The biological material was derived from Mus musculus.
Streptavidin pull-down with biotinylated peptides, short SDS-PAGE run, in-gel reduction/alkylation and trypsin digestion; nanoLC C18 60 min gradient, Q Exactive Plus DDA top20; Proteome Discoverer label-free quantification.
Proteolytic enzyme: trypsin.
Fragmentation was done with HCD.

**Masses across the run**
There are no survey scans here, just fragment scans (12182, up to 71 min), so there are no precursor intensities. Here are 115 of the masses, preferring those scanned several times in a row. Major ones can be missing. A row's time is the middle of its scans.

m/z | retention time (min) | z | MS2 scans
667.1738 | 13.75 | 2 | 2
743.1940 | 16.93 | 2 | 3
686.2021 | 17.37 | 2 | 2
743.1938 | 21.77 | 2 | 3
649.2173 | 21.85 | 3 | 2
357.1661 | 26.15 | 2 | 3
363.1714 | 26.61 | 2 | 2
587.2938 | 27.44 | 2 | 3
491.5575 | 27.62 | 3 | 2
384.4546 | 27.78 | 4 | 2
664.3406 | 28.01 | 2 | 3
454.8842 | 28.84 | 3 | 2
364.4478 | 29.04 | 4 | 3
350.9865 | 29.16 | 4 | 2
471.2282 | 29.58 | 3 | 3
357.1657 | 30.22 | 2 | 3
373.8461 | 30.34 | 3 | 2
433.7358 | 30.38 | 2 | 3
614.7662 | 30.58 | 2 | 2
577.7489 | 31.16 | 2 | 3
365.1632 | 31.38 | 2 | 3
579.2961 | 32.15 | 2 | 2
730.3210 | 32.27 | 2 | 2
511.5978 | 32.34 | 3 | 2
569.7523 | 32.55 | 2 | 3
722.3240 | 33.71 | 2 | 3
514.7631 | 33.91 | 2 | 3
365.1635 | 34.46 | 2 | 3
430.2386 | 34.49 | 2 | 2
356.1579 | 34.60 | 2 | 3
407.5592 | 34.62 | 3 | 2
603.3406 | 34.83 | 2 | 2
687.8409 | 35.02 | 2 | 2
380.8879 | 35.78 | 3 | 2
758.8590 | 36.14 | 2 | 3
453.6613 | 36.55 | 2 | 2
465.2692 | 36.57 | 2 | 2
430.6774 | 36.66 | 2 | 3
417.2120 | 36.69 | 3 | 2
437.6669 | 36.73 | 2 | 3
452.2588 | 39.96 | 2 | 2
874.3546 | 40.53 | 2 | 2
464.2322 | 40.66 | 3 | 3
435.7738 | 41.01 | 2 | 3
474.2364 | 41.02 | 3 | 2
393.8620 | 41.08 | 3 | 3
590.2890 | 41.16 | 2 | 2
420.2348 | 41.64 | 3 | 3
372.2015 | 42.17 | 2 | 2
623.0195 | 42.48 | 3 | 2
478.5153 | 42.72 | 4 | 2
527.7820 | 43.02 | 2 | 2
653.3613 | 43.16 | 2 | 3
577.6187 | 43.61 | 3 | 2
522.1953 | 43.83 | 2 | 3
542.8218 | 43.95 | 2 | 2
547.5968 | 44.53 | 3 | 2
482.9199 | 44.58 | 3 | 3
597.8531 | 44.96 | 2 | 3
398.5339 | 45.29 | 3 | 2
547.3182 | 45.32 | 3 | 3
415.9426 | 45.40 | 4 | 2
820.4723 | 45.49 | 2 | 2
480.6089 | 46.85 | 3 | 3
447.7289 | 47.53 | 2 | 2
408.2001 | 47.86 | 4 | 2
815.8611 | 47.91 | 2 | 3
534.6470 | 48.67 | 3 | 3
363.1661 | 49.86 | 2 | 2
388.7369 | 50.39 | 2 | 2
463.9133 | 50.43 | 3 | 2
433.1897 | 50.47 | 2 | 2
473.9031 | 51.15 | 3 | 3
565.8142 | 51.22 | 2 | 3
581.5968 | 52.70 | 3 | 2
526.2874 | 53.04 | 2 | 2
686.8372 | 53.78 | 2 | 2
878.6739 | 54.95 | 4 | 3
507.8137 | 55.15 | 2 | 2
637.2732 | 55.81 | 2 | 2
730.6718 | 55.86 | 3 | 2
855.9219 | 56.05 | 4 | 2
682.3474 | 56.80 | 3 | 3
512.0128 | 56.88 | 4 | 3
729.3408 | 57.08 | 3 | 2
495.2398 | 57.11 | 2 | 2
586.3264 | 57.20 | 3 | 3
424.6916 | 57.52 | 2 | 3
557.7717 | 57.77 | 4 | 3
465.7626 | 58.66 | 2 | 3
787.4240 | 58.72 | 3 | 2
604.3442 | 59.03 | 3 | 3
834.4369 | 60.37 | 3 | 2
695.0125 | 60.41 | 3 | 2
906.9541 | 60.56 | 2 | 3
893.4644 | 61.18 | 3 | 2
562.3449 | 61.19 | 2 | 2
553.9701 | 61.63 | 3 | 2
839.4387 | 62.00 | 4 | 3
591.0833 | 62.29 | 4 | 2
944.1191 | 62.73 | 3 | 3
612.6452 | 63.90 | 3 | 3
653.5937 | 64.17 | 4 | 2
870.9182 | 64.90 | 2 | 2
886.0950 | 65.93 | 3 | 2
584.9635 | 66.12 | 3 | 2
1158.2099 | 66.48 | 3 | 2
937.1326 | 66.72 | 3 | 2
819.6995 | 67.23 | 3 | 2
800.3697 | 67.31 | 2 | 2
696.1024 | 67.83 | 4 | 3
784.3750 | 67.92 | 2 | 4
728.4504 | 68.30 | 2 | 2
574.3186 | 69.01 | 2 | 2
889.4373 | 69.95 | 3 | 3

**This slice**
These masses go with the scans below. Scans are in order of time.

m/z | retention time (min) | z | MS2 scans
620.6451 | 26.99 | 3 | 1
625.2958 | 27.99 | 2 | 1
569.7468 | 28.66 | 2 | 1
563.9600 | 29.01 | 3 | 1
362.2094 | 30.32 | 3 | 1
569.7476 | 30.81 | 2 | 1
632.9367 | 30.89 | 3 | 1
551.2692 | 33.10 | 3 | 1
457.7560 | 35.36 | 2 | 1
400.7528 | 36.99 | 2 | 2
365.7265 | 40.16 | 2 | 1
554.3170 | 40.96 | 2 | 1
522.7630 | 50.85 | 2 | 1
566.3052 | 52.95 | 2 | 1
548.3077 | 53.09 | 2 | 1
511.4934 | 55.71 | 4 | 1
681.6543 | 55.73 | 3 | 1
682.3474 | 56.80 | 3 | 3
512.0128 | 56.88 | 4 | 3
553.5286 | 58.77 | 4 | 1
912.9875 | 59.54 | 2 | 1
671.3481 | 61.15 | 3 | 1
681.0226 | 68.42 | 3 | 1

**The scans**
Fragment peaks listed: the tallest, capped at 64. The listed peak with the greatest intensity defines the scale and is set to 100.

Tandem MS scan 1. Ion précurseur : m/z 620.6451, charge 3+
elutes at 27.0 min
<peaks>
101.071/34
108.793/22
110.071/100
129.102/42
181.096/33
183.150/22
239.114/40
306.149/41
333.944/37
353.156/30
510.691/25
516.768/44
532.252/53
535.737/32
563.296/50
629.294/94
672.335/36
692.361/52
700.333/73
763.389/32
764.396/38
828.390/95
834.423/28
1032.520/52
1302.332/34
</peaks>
Top candidate: REQASGAQPTAASAAASSAK
Assignment confidence: 0.90
Explained peaks: 101.07 (Imm-Q); 129.10 (y1-H2O); 306.15 (b6-H2O^2); 516.77 (y12^2); 629.29 (b6); 672.34 (a7); 692.36 (y8); 700.33 (b7); 763.39 (y9); 828.39 (b8); 834.42 (y10); 1032.52 (y12)

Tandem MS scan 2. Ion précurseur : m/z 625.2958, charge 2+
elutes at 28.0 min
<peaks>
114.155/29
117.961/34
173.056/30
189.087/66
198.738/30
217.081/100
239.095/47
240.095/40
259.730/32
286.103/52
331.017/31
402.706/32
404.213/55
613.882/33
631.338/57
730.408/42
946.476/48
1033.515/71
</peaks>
Top candidate: TDSSEVVQAGEK
Assignment confidence: 0.90
Explained peaks: 189.09 (a2); 217.08 (b2); 286.10 (b3-H2O); 404.21 (y4); 631.34 (y6); 730.41 (y7); 946.48 (y9); 1033.52 (y10)

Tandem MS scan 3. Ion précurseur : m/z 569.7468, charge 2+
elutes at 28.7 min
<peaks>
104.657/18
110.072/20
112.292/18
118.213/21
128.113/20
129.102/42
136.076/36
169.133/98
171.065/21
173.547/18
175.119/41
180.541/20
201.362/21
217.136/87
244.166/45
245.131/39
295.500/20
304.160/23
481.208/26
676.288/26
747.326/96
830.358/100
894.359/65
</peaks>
Top candidate: LMM[Oxidation]AQDEER
Assignment confidence: 0.99
Explained peaks: 175.12 (y1); 217.14 (a2); 245.13 (b2); 304.16 (y2); 676.29 (y5); 747.33 (y6); 830.36 (y7-CH4SO); 894.36 (y7)

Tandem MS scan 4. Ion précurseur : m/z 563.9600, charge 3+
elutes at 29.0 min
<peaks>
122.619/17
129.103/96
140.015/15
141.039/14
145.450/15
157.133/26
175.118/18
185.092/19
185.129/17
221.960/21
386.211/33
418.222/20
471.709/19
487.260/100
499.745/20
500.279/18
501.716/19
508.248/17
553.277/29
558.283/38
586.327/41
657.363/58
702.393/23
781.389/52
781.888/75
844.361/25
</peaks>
Top candidate: KGYRPENSTAVTGGPR
Assignment confidence: 0.90
Explained peaks: 175.12 (y1); 386.21 (y4); 487.26 (y5); 508.25 (b9-H2O^2); 558.28 (parent-NH3^3); 586.33 (y6); 657.36 (y7); 781.39 (y15^2); 781.89 (y15^2 iso1)

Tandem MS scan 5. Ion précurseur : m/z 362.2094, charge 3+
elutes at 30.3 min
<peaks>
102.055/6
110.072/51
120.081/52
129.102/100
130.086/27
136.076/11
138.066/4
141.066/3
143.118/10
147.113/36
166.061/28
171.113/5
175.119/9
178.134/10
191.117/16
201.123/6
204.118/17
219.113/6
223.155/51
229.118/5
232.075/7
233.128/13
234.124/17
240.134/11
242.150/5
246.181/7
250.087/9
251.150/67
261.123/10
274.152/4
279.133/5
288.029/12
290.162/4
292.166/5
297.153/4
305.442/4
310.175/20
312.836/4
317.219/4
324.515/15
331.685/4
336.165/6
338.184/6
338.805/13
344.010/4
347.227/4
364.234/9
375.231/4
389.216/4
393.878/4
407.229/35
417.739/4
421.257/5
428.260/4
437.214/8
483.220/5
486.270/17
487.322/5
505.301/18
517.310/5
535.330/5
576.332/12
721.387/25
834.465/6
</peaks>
Top candidate: IHIGEKPYK
Assignment confidence: 0.95
Explained peaks: 102.06 (Imm-E); 110.07 (Imm-H); 129.10 (y1-H2O); 130.09 (y1-NH3); 136.08 (Imm-Y); 143.12 (internal-IG-CO); 147.11 (y1); 171.11 (internal-IG); 204.12 (y3^2); 223.16 (a2); 233.13 (internal-PY-CO); 251.15 (b2); 261.12 (internal-PY); 292.17 (y2-H2O); 310.18 (y2); 324.52 (y8^3); 364.23 (b3); 389.22 (y3-H2O); 407.23 (y3); 417.74 (y7^2); 421.26 (b4); 437.21 (internal-HIGE); 486.27 (y8^2); 517.31 (y4-H2O); 721.39 (y6); 834.47 (y7)

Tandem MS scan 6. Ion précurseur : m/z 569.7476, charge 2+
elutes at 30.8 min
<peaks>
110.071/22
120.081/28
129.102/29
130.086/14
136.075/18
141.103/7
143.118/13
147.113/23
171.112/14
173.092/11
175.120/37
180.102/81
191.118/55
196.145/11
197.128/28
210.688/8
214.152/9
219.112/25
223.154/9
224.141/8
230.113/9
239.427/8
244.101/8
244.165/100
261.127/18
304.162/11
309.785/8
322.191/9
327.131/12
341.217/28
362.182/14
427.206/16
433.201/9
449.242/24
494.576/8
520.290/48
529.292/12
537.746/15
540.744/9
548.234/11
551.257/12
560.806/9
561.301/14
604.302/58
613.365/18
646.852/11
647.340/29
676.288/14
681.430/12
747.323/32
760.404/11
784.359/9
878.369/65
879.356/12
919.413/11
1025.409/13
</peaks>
The same precursor as scan 3, but 2 min later. A modification may sit on another residue here, which would move the fragments between the two sites. Recurring here: that scan's y1, y2, y5 and y6.
Top candidate: LM[Oxidation]MAQDEER
Assignment confidence: 0.99
Explained peaks: 175.12 (y1); 197.13 (b2-CH4SO); 261.13 (b2); 304.16 (y2); 433.20 (y3); 537.75 (parent-CH4SO^2); 548.23 (y4); 676.29 (y5); 747.32 (y6); 878.37 (y7); 1025.41 (y8)

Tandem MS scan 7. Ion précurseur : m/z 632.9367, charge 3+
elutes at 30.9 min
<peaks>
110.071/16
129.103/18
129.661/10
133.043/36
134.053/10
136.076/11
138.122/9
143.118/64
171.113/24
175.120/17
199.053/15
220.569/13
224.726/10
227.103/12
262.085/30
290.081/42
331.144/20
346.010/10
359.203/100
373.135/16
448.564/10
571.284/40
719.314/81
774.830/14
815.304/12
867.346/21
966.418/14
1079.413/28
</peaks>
Top candidate: AVC[Carbamidomethyl]EPESSAEHEPDPSR
Assignment confidence: 0.90
Explained peaks: 110.07 (Imm-H); 133.04 (Imm-C(cam)); 143.12 (a2); 171.11 (b2); 175.12 (y1); 227.10 (internal-EP); 262.09 (internal-C[Carbamidomethyl]E-CO); 290.08 (internal-C[Carbamidomethyl]E); 331.14 (b3); 359.20 (y3); 571.28 (y5); 719.31 (y13^2); 774.83 (y14-H2O^2); 966.42 (y8)

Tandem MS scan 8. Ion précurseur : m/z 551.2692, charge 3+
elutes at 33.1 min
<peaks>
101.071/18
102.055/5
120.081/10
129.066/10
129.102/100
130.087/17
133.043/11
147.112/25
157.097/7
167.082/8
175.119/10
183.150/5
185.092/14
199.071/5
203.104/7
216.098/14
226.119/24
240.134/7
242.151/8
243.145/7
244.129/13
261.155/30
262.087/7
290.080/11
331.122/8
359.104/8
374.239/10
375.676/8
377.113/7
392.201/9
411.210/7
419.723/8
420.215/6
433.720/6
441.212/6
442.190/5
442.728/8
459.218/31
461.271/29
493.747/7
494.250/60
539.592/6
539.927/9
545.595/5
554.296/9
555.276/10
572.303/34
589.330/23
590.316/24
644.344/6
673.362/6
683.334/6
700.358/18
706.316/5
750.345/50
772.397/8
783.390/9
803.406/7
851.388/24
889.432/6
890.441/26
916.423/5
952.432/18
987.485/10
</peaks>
Top candidate: KNTDLQTTC[Carbamidomethyl]ESLNK
Assignment confidence: 0.99
Explained peaks: 101.07 (Imm-Q); 102.06 (Imm-E); 129.10 (y1-H2O); 130.09 (y1-NH3); 133.04 (Imm-C(cam)); 147.11 (y1); 185.09 (internal-TT-H2O); 203.10 (internal-TT); 216.10 (internal-NT); 226.12 (b2-NH3); 242.15 (internal-LQ); 243.15 (b2); 244.13 (y2-NH3); 261.16 (y2); 262.09 (internal-TC[Carbamidomethyl]); 290.08 (internal-C[Carbamidomethyl]E); 331.12 (internal-NTD); 359.10 (internal-C[Carbamidomethyl]ES-H2O); 374.24 (y3); 375.68 (y6^2); 377.11 (internal-C[Carbamidomethyl]ES); 392.20 (b7-H2O^2); 441.21 (b4-H2O); 442.19 (b4-NH3); 442.73 (b8-H2O^2); 459.22 (b4); 461.27 (y4); 545.60 (parent-NH3^3); 554.30 (b5-H2O); 555.28 (b5-NH3); 572.30 (b5); 590.32 (y5); 683.33 (b6-NH3); 700.36 (b6); 750.35 (y6); 783.39 (b7-H2O); 851.39 (y7); 952.43 (y8)

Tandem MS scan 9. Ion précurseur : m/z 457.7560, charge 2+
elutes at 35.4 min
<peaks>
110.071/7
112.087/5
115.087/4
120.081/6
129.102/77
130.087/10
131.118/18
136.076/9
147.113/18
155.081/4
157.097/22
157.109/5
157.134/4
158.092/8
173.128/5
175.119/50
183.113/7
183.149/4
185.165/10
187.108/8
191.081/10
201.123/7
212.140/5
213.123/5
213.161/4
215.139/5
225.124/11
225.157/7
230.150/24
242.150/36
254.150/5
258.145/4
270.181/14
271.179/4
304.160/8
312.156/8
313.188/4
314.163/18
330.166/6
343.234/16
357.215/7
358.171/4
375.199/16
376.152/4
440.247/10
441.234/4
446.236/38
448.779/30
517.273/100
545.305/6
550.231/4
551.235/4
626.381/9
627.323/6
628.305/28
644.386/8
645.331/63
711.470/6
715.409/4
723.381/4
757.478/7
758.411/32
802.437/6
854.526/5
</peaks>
Top candidate: GVLQAAAER
Assignment confidence: 0.99
Explained peaks: 112.09 (Imm-R-NH3); 129.10 (a2); 157.10 (b2); 157.11 (y1-H2O); 158.09 (y1-NH3); 175.12 (y1); 185.17 (internal-VL-CO); 213.16 (internal-VL); 242.15 (internal-LQ); 270.18 (b3); 304.16 (y2); 313.19 (internal-LQA); 314.16 (y6-H2O^2); 358.17 (y3-NH3); 375.20 (y3); 446.24 (y4); 517.27 (y5); 627.32 (y6-H2O); 628.31 (y6-NH3); 645.33 (y6); 758.41 (y7)

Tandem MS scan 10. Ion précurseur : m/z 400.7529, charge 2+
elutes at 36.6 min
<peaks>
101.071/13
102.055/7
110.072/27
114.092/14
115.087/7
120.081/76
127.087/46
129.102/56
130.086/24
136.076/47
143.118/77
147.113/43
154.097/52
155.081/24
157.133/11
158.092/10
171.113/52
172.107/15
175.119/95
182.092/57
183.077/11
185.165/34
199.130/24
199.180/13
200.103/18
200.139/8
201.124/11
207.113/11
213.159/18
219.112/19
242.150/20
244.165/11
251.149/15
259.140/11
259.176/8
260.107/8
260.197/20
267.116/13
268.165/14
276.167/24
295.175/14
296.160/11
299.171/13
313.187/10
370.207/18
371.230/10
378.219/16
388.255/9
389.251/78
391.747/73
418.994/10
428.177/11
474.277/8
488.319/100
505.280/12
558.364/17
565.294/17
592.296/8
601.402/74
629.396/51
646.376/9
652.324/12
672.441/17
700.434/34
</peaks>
Top candidate: QAIVLTR
Assignment confidence: 0.99
Explained peaks: 101.07 (a1); 158.09 (y1-NH3); 172.11 (a2); 175.12 (y1); 182.09 (b2-H2O); 183.08 (b2-NH3); 200.10 (b2); 259.14 (y2-NH3); 276.17 (y2); 295.18 (b3-H2O); 296.16 (b3-NH3); 313.19 (b3); 389.25 (y3); 391.75 (parent-H2O^2); 488.32 (y4); 601.40 (y5); 672.44 (y6)

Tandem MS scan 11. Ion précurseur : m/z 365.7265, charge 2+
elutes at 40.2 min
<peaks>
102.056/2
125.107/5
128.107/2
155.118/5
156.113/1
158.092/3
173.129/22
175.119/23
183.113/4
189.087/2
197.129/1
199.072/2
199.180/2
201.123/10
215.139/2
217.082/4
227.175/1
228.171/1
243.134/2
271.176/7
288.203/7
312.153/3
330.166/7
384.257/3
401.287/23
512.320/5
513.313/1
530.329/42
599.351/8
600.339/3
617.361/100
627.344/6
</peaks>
Top candidate: LSALQAK
Assignment confidence: 0.90
Explained peaks: 173.13 (a2); 183.11 (b2-H2O); 201.12 (b2); 513.31 (b5); 530.33 (y5); 599.35 (y6-H2O); 600.34 (y6-NH3); 617.36 (y6)

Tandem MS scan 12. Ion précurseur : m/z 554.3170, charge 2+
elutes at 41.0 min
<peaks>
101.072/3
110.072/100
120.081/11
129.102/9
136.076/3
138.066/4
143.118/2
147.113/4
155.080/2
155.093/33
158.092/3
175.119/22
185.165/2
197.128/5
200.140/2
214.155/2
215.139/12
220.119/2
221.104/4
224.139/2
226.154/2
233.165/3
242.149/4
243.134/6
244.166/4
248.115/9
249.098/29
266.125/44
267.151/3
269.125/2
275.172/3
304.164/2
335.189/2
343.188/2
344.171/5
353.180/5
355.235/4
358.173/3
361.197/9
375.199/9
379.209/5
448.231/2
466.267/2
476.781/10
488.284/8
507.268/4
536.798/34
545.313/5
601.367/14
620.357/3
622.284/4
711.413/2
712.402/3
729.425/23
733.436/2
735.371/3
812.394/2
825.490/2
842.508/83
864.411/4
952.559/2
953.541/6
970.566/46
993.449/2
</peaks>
Top candidate: HQLQLLAER
Assignment confidence: 0.99
Explained peaks: 101.07 (Imm-Q); 110.07 (Imm-H); 158.09 (y1-NH3); 175.12 (y1); 214.16 (internal-QL-CO); 242.15 (internal-QL); 248.12 (b2-H2O); 249.10 (b2-NH3); 266.13 (b2); 304.16 (y2); 355.24 (internal-LQL); 358.17 (y3-NH3); 361.20 (b3-H2O); 375.20 (y3); 379.21 (b3); 476.78 (y8-H2O^2); 488.28 (y4); 507.27 (b4); 545.31 (parent-H2O^2); 601.37 (y5); 620.36 (b5); 711.41 (y6-H2O); 712.40 (y6-NH3); 729.43 (y6); 733.44 (b6); 825.49 (y7-NH3); 842.51 (y7); 952.56 (y8-H2O); 953.54 (y8-NH3); 970.57 (y8)

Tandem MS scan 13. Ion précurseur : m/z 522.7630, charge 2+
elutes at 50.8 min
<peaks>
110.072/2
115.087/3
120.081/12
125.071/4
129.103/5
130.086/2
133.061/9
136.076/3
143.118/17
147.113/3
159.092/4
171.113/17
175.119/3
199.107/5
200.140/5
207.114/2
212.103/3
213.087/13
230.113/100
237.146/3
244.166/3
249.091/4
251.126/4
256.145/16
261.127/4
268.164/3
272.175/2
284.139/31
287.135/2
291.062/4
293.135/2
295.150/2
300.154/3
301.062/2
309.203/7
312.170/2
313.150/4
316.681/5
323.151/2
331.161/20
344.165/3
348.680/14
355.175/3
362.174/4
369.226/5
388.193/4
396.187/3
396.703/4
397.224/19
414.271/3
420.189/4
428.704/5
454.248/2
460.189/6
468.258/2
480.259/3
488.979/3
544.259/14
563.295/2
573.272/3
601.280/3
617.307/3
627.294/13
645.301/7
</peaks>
Top candidate: VAPWIM[Oxidation]TPN
Assignment confidence: 0.99
Explained peaks: 133.06 (y1); 143.12 (a2); 159.09 (Imm-W); 171.11 (b2); 199.11 (internal-TP); 212.10 (y2-H2O); 213.09 (y2-NH3); 230.11 (y2); 249.09 (internal-M[Oxidation]T); 256.15 (internal-PW-CO); 261.13 (internal-IM[Oxidation]); 268.16 (b3); 284.14 (internal-PW); 313.15 (y3-H2O); 331.16 (y3); 344.17 (internal-IM[Oxidation]T-H2O); 355.18 (internal-APW); 362.17 (internal-IM[Oxidation]T); 397.22 (internal-PWI); 454.25 (b4); 460.19 (y4-H2O); 468.26 (internal-APWI); 544.26 (internal-PWIM[Oxidation]); 573.27 (y5-H2O)

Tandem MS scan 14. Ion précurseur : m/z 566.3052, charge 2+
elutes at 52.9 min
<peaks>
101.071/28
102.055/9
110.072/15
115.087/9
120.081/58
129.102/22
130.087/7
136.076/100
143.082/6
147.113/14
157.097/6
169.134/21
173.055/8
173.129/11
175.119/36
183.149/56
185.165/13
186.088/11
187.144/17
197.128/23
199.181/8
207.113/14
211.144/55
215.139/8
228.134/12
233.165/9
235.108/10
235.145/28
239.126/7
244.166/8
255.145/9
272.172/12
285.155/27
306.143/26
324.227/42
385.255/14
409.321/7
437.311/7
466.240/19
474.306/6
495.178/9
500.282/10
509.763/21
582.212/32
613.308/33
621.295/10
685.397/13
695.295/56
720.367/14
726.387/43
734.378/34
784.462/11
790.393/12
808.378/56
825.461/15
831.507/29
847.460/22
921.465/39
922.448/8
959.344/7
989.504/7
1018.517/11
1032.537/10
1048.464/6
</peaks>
Top candidate: LPLLLSC[Carbamidomethyl]C[Carbamidomethyl]R
Assignment confidence: 0.99
Explained peaks: 175.12 (y1); 183.15 (a2); 211.14 (b2); 324.23 (b3); 437.31 (b4); 495.18 (y3); 509.76 (y8^2); 582.21 (y4); 695.30 (y5); 808.38 (y6); 921.47 (y7); 1018.52 (y8)

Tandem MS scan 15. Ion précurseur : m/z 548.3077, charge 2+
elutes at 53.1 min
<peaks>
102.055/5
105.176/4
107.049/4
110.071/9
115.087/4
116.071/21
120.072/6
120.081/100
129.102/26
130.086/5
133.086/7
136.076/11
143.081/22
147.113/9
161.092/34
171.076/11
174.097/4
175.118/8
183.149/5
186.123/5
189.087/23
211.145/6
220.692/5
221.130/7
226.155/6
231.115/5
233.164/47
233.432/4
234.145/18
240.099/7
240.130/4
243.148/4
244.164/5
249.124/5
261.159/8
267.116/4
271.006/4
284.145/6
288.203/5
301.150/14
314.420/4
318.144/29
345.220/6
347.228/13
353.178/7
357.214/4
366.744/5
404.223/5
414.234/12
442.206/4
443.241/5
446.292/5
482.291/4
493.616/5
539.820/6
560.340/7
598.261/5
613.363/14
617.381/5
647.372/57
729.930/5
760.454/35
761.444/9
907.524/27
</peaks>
Top candidate: STFISNVLSK
Assignment confidence: 0.99
Explained peaks: 120.08 (Imm-F); 129.10 (y1-H2O); 130.09 (y1-NH3); 147.11 (y1); 161.09 (a2); 171.08 (b2-H2O); 189.09 (b2); 221.13 (internal-TF-CO); 231.12 (internal-TF-H2O); 233.16 (internal-FI-CO); 234.15 (y2); 249.12 (internal-TF); 261.16 (internal-FI); 301.15 (internal-SNV); 318.14 (b3-H2O); 347.23 (y3); 414.23 (internal-ISNV); 446.29 (y4); 560.34 (y5); 647.37 (y6); 760.45 (y7); 907.52 (y8)

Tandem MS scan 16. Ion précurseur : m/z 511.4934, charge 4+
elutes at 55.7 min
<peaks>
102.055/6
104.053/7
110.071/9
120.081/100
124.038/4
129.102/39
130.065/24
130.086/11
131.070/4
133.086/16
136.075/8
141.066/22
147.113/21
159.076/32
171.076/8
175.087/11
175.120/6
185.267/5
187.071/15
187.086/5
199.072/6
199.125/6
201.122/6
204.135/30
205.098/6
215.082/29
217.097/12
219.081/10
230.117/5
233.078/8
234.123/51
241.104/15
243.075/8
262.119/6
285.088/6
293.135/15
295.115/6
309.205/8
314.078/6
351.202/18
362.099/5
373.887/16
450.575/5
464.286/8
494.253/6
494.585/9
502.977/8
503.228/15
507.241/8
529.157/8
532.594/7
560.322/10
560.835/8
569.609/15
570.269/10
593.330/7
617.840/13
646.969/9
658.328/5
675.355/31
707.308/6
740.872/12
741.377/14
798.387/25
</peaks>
Top candidate: NFGEDMDDERLKELFGK
Assignment confidence: 0.99
Explained peaks: 102.06 (Imm-E); 104.05 (Imm-M); 120.08 (Imm-F); 129.10 (y1-H2O); 130.09 (y1-NH3); 147.11 (y1); 159.08 (internal-GE-CO); 187.07 (internal-GE); 204.14 (y2); 205.10 (internal-FG); 234.12 (a2); 262.12 (b2); 351.20 (y3); 362.10 (internal-DMD); 373.89 (y9^3); 450.58 (y11^3); 464.29 (y4); 494.25 (y12^3); 494.59 (y12^3 iso1); 507.24 (parent-NH3^4); 532.59 (y13^3); 560.32 (y9^2); 593.33 (y5); 617.84 (y10^2); 675.36 (y11^2); 740.87 (y12^2); 741.38 (y12^2 iso1); 798.39 (y13^2)

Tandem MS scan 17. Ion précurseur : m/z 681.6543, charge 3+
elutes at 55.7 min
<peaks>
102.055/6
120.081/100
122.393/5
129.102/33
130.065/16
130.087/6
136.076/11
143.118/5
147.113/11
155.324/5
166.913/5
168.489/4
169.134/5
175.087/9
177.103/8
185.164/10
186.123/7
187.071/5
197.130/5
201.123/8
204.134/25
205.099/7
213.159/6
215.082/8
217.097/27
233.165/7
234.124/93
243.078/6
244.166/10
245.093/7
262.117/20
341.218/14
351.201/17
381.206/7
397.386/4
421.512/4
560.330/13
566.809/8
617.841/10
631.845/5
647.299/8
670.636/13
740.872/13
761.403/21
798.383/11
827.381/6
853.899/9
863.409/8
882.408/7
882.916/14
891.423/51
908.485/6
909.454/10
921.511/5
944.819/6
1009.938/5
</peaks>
The same neutral mass as scan 16, in a different charge state and at about the same time. Shared peaks include scan 16's b2, y1, y2, y3, y9^2, y10^2, y12^2 and y13^2.
Top candidate: NFGEDMDDERLKELFGK
Assignment confidence: 0.99
Explained peaks: 102.06 (Imm-E); 120.08 (Imm-F); 129.10 (y1-H2O); 130.09 (y1-NH3); 147.11 (y1); 177.10 (internal-FG-CO); 186.12 (y2-H2O); 187.07 (internal-GE); 204.13 (y2); 205.10 (internal-FG); 234.12 (a2); 245.09 (b2-NH3); 262.12 (b2); 351.20 (y3); 560.33 (y9^2); 617.84 (y10^2); 740.87 (y12^2); 798.38 (y13^2); 853.90 (y14-H2O^2); 882.41 (y15-H2O^2); 882.92 (y15-NH3^2); 891.42 (y15^2)

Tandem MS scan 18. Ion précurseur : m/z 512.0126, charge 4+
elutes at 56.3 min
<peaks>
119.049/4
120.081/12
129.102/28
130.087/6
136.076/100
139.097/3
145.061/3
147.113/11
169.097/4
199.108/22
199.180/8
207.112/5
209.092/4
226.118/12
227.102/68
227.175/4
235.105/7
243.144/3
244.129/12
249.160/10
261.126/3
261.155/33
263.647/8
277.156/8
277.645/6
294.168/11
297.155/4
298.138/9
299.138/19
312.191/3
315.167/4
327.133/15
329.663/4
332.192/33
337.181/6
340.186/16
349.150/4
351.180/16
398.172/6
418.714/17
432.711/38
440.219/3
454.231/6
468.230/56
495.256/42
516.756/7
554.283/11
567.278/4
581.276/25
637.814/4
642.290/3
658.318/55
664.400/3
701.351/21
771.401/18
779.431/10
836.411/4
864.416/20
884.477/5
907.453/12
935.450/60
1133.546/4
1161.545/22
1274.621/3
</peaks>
Top candidate: RHPYFYAPELLYYANK
Assignment confidence: 0.99
Explained peaks: 120.08 (Imm-F); 129.10 (y1-H2O); 130.09 (y1-NH3); 136.08 (Imm-Y); 147.11 (y1); 169.10 (internal-AP); 199.11 (internal-PE-CO); 199.18 (internal-LL-CO); 207.11 (internal-YA-CO); 209.09 (internal-PE-H2O); 227.10 (internal-PE); 227.18 (internal-LL); 235.11 (internal-YA); 243.14 (y2-H2O); 244.13 (y2-NH3); 249.16 (internal-LY-CO); 261.16 (y2); 277.16 (internal-LY); 277.65 (b4^2); 294.17 (b2); 298.14 (internal-APE); 299.14 (internal-YY-CO); 315.17 (y3-NH3); 327.13 (internal-YY); 329.66 (y5^2); 332.19 (y3); 340.19 (internal-PEL); 349.15 (internal-YAN); 351.18 (b5^2); 398.17 (internal-YYA); 432.71 (b6^2); 440.22 (internal-LYY); 468.23 (b7^2); 495.26 (y4); 516.76 (b8^2); 554.28 (b4); 581.28 (b9^2); 637.81 (b10^2); 642.29 (internal-PYFYA); 658.32 (y5); 701.35 (b5); 771.40 (y6); 864.42 (b6); 907.45 (a7); 935.45 (b7); 1133.55 (a9); 1161.55 (b9); 1274.62 (b10)

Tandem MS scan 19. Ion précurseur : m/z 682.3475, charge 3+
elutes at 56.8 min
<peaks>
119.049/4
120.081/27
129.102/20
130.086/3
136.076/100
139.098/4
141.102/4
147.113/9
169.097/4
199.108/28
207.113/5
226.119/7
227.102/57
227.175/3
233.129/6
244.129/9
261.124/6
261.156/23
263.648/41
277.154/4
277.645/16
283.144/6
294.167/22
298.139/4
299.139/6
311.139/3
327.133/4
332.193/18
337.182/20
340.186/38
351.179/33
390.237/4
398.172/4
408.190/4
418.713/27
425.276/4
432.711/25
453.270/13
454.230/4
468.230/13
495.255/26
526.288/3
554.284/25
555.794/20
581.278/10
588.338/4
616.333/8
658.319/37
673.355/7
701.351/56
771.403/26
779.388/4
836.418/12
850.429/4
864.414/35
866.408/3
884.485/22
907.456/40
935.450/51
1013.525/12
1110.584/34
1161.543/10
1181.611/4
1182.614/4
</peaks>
The same neutral mass as scan 18, in a different charge state and at about the same time. Shared peaks include scan 18's b9, b9^2, y1, y2, y3, y4, y5 and y6.
Top candidate: RHPYFYAPELLYYANK
Assignment confidence: 0.99
Explained peaks: 120.08 (Imm-F); 129.10 (y1-H2O); 130.09 (y1-NH3); 136.08 (Imm-Y); 141.10 (internal-AP-CO); 147.11 (y1); 169.10 (internal-AP); 199.11 (internal-PE-CO); 227.10 (internal-PE); 227.18 (internal-LL); 233.13 (internal-PY-CO); 244.13 (y2-NH3); 261.12 (internal-PY); 261.16 (y2); 277.15 (internal-LY); 277.65 (b4^2); 283.14 (internal-YF-CO); 294.17 (b2); 298.14 (internal-APE); 299.14 (internal-YY-CO); 311.14 (internal-YF); 327.13 (internal-YY); 332.19 (y3); 340.19 (internal-PEL); 351.18 (b5^2); 390.24 (internal-LLY); 398.17 (internal-YYA); 408.19 (internal-PYF); 432.71 (b6^2); 453.27 (internal-PELL); 468.23 (b7^2); 495.26 (y4); 526.29 (a4); 554.28 (b4); 555.79 (y9^2); 581.28 (b9^2); 616.33 (internal-PELLY); 658.32 (y5); 673.36 (a5); 701.35 (b5); 771.40 (y6); 836.42 (a6); 864.41 (b6); 884.49 (y7); 907.46 (a7); 935.45 (b7); 1013.53 (y8); 1110.58 (y9); 1161.54 (b9); 1181.61 (y10); 1182.61 (y10 iso1)

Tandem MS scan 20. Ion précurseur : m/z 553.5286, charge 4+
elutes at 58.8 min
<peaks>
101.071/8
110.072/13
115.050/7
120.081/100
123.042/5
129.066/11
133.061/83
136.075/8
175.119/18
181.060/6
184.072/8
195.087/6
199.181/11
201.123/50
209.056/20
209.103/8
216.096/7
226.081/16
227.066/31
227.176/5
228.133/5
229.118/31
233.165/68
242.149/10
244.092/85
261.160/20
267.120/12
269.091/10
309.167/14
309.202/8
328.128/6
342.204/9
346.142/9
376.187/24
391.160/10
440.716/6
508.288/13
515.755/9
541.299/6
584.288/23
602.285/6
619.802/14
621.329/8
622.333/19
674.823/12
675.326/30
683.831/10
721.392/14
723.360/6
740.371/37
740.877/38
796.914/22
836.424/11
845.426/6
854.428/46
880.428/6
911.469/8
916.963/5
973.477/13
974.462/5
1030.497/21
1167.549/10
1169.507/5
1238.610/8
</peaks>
Top candidate: DQFLDILQAHGHDVNSFVR
Assignment confidence: 0.99
Explained peaks: 101.07 (Imm-Q); 110.07 (Imm-H); 120.08 (Imm-F); 175.12 (y1); 195.09 (internal-HG); 199.18 (internal-IL-CO); 201.12 (internal-LD-CO); 209.10 (internal-AH); 216.10 (a2); 226.08 (b2-H2O); 227.07 (b2-NH3); 227.18 (internal-IL); 229.12 (internal-LD); 233.17 (internal-FL-CO); 242.15 (internal-LQ); 244.09 (b2); 261.16 (internal-FL); 376.19 (internal-FLD); 391.16 (b3); 508.29 (y4); 515.76 (y9^2); 584.29 (y10^2); 619.80 (b11^2); 622.33 (y5); 674.82 (y12-H2O^2); 675.33 (y12-NH3^2); 683.83 (y12^2); 721.39 (y6); 740.37 (y13^2); 740.88 (y13^2 iso1); 796.91 (y14^2); 836.42 (y7); 845.43 (b7); 854.43 (y15^2); 973.48 (y8); 1030.50 (y9); 1167.55 (y10); 1238.61 (b11)

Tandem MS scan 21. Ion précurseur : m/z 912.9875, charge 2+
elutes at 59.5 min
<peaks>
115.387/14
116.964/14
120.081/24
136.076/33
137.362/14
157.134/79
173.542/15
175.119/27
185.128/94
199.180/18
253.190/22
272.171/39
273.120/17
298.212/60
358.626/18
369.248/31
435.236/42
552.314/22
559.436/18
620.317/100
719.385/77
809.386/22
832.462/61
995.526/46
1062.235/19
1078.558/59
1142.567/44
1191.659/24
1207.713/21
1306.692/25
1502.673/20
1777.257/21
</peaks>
Top candidate: AIIASNIM[Oxidation]YIVGQYPR
Assignment confidence: 0.99
Explained peaks: 136.08 (Imm-Y); 157.13 (a2); 175.12 (y1); 185.13 (b2); 272.17 (y2); 273.12 (internal-ASN); 298.21 (b3); 369.25 (b4); 435.24 (y3); 552.31 (b6-H2O); 620.32 (y5); 719.39 (y6); 832.46 (y7); 995.53 (y8); 1142.57 (y9); 1191.66 (y10-CH4SO)

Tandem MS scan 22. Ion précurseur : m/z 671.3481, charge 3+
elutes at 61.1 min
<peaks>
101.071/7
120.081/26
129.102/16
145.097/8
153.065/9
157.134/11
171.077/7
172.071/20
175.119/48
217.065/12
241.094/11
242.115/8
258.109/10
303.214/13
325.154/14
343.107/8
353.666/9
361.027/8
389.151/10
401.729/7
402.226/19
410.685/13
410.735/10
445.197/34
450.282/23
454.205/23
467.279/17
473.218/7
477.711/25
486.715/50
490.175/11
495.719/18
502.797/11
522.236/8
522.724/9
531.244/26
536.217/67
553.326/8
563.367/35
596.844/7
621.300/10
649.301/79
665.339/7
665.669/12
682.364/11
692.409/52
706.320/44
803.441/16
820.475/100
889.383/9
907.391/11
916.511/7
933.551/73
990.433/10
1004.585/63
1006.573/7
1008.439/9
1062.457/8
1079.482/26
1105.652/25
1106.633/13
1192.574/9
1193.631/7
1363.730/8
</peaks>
Top candidate: QLEPEFYTALFQEVGLK
Assignment confidence: 0.80
Could also be: QLEPEFYTALQFEVGLK (0.10)
The order of two neighbouring residues is in doubt.
Explained peaks for the leading candidate: 101.07 (a1); 120.08 (Imm-F); 129.10 (y1-H2O); 401.73 (y7-H2O^2); 402.23 (y7-NH3^2); 410.74 (y7^2); 467.28 (y8^2); 502.80 (y9^2); 553.33 (y10^2); 803.44 (y7-NH3); 820.48 (y7); 916.51 (y8-NH3); 933.55 (y8); 1004.59 (y9)

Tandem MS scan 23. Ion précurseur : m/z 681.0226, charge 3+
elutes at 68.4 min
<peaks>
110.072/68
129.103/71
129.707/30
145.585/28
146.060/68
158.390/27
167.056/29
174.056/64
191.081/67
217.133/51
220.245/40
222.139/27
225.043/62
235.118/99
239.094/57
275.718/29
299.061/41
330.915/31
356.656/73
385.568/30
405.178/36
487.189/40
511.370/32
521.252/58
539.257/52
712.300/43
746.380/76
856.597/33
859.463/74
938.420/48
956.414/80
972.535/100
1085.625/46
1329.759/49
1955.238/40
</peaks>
Top candidate: HPASEW[Trp->Kynurenin]PFLIISDHFLK
Assignment confidence: 0.35
Could also be: something else (0.65)
Explained peaks: 110.07 (Imm-H); 129.10 (y1-H2O); 235.12 (b2); 356.66 (b6^2); 405.18 (b7^2); 487.19 (internal-SDHF); 712.30 (b6); 746.38 (y6); 859.46 (y7); 938.42 (b8-H2O); 956.41 (b8); 972.54 (y8); 1085.63 (y9); 1329.76 (y11)

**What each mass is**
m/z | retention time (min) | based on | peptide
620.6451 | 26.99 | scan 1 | REQASGAQPTAASAAASSAK
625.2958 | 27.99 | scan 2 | TDSSEVVQAGEK
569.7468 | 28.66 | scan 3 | LMM[Oxidation]AQDEER
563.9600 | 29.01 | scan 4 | KGYRPENSTAVTGGPR
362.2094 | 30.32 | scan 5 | IHIGEKPYK
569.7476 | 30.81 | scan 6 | LM[Oxidation]MAQDEER
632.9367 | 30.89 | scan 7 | AVC[Carbamidomethyl]EPESSAEHEPDPSR
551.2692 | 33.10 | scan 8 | KNTDLQTTC[Carbamidomethyl]ESLNK
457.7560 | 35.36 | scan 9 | GVLQAAAER
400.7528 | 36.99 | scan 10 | QAIVLTR
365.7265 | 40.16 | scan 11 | LSALQAK
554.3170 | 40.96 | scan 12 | HQLQLLAER
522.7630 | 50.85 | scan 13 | VAPWIM[Oxidation]TPN
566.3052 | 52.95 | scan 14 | LPLLLSC[Carbamidomethyl]C[Carbamidomethyl]R
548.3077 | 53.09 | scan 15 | STFISNVLSK
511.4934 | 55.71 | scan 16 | NFGEDMDDERLKELFGK
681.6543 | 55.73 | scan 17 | NFGEDMDDERLKELFGK
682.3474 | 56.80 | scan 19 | RHPYFYAPELLYYANK
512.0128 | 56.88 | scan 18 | RHPYFYAPELLYYANK
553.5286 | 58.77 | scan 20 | DQFLDILQAHGHDVNSFVR
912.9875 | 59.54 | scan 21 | AIIASNIM[Oxidation]YIVGQYPR
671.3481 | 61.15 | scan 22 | QLEPEFYTALFQEVGLK (uncertain)
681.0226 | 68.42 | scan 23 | HPASEW[Trp->Kynurenin]PFLIISDHFLK (only a guess)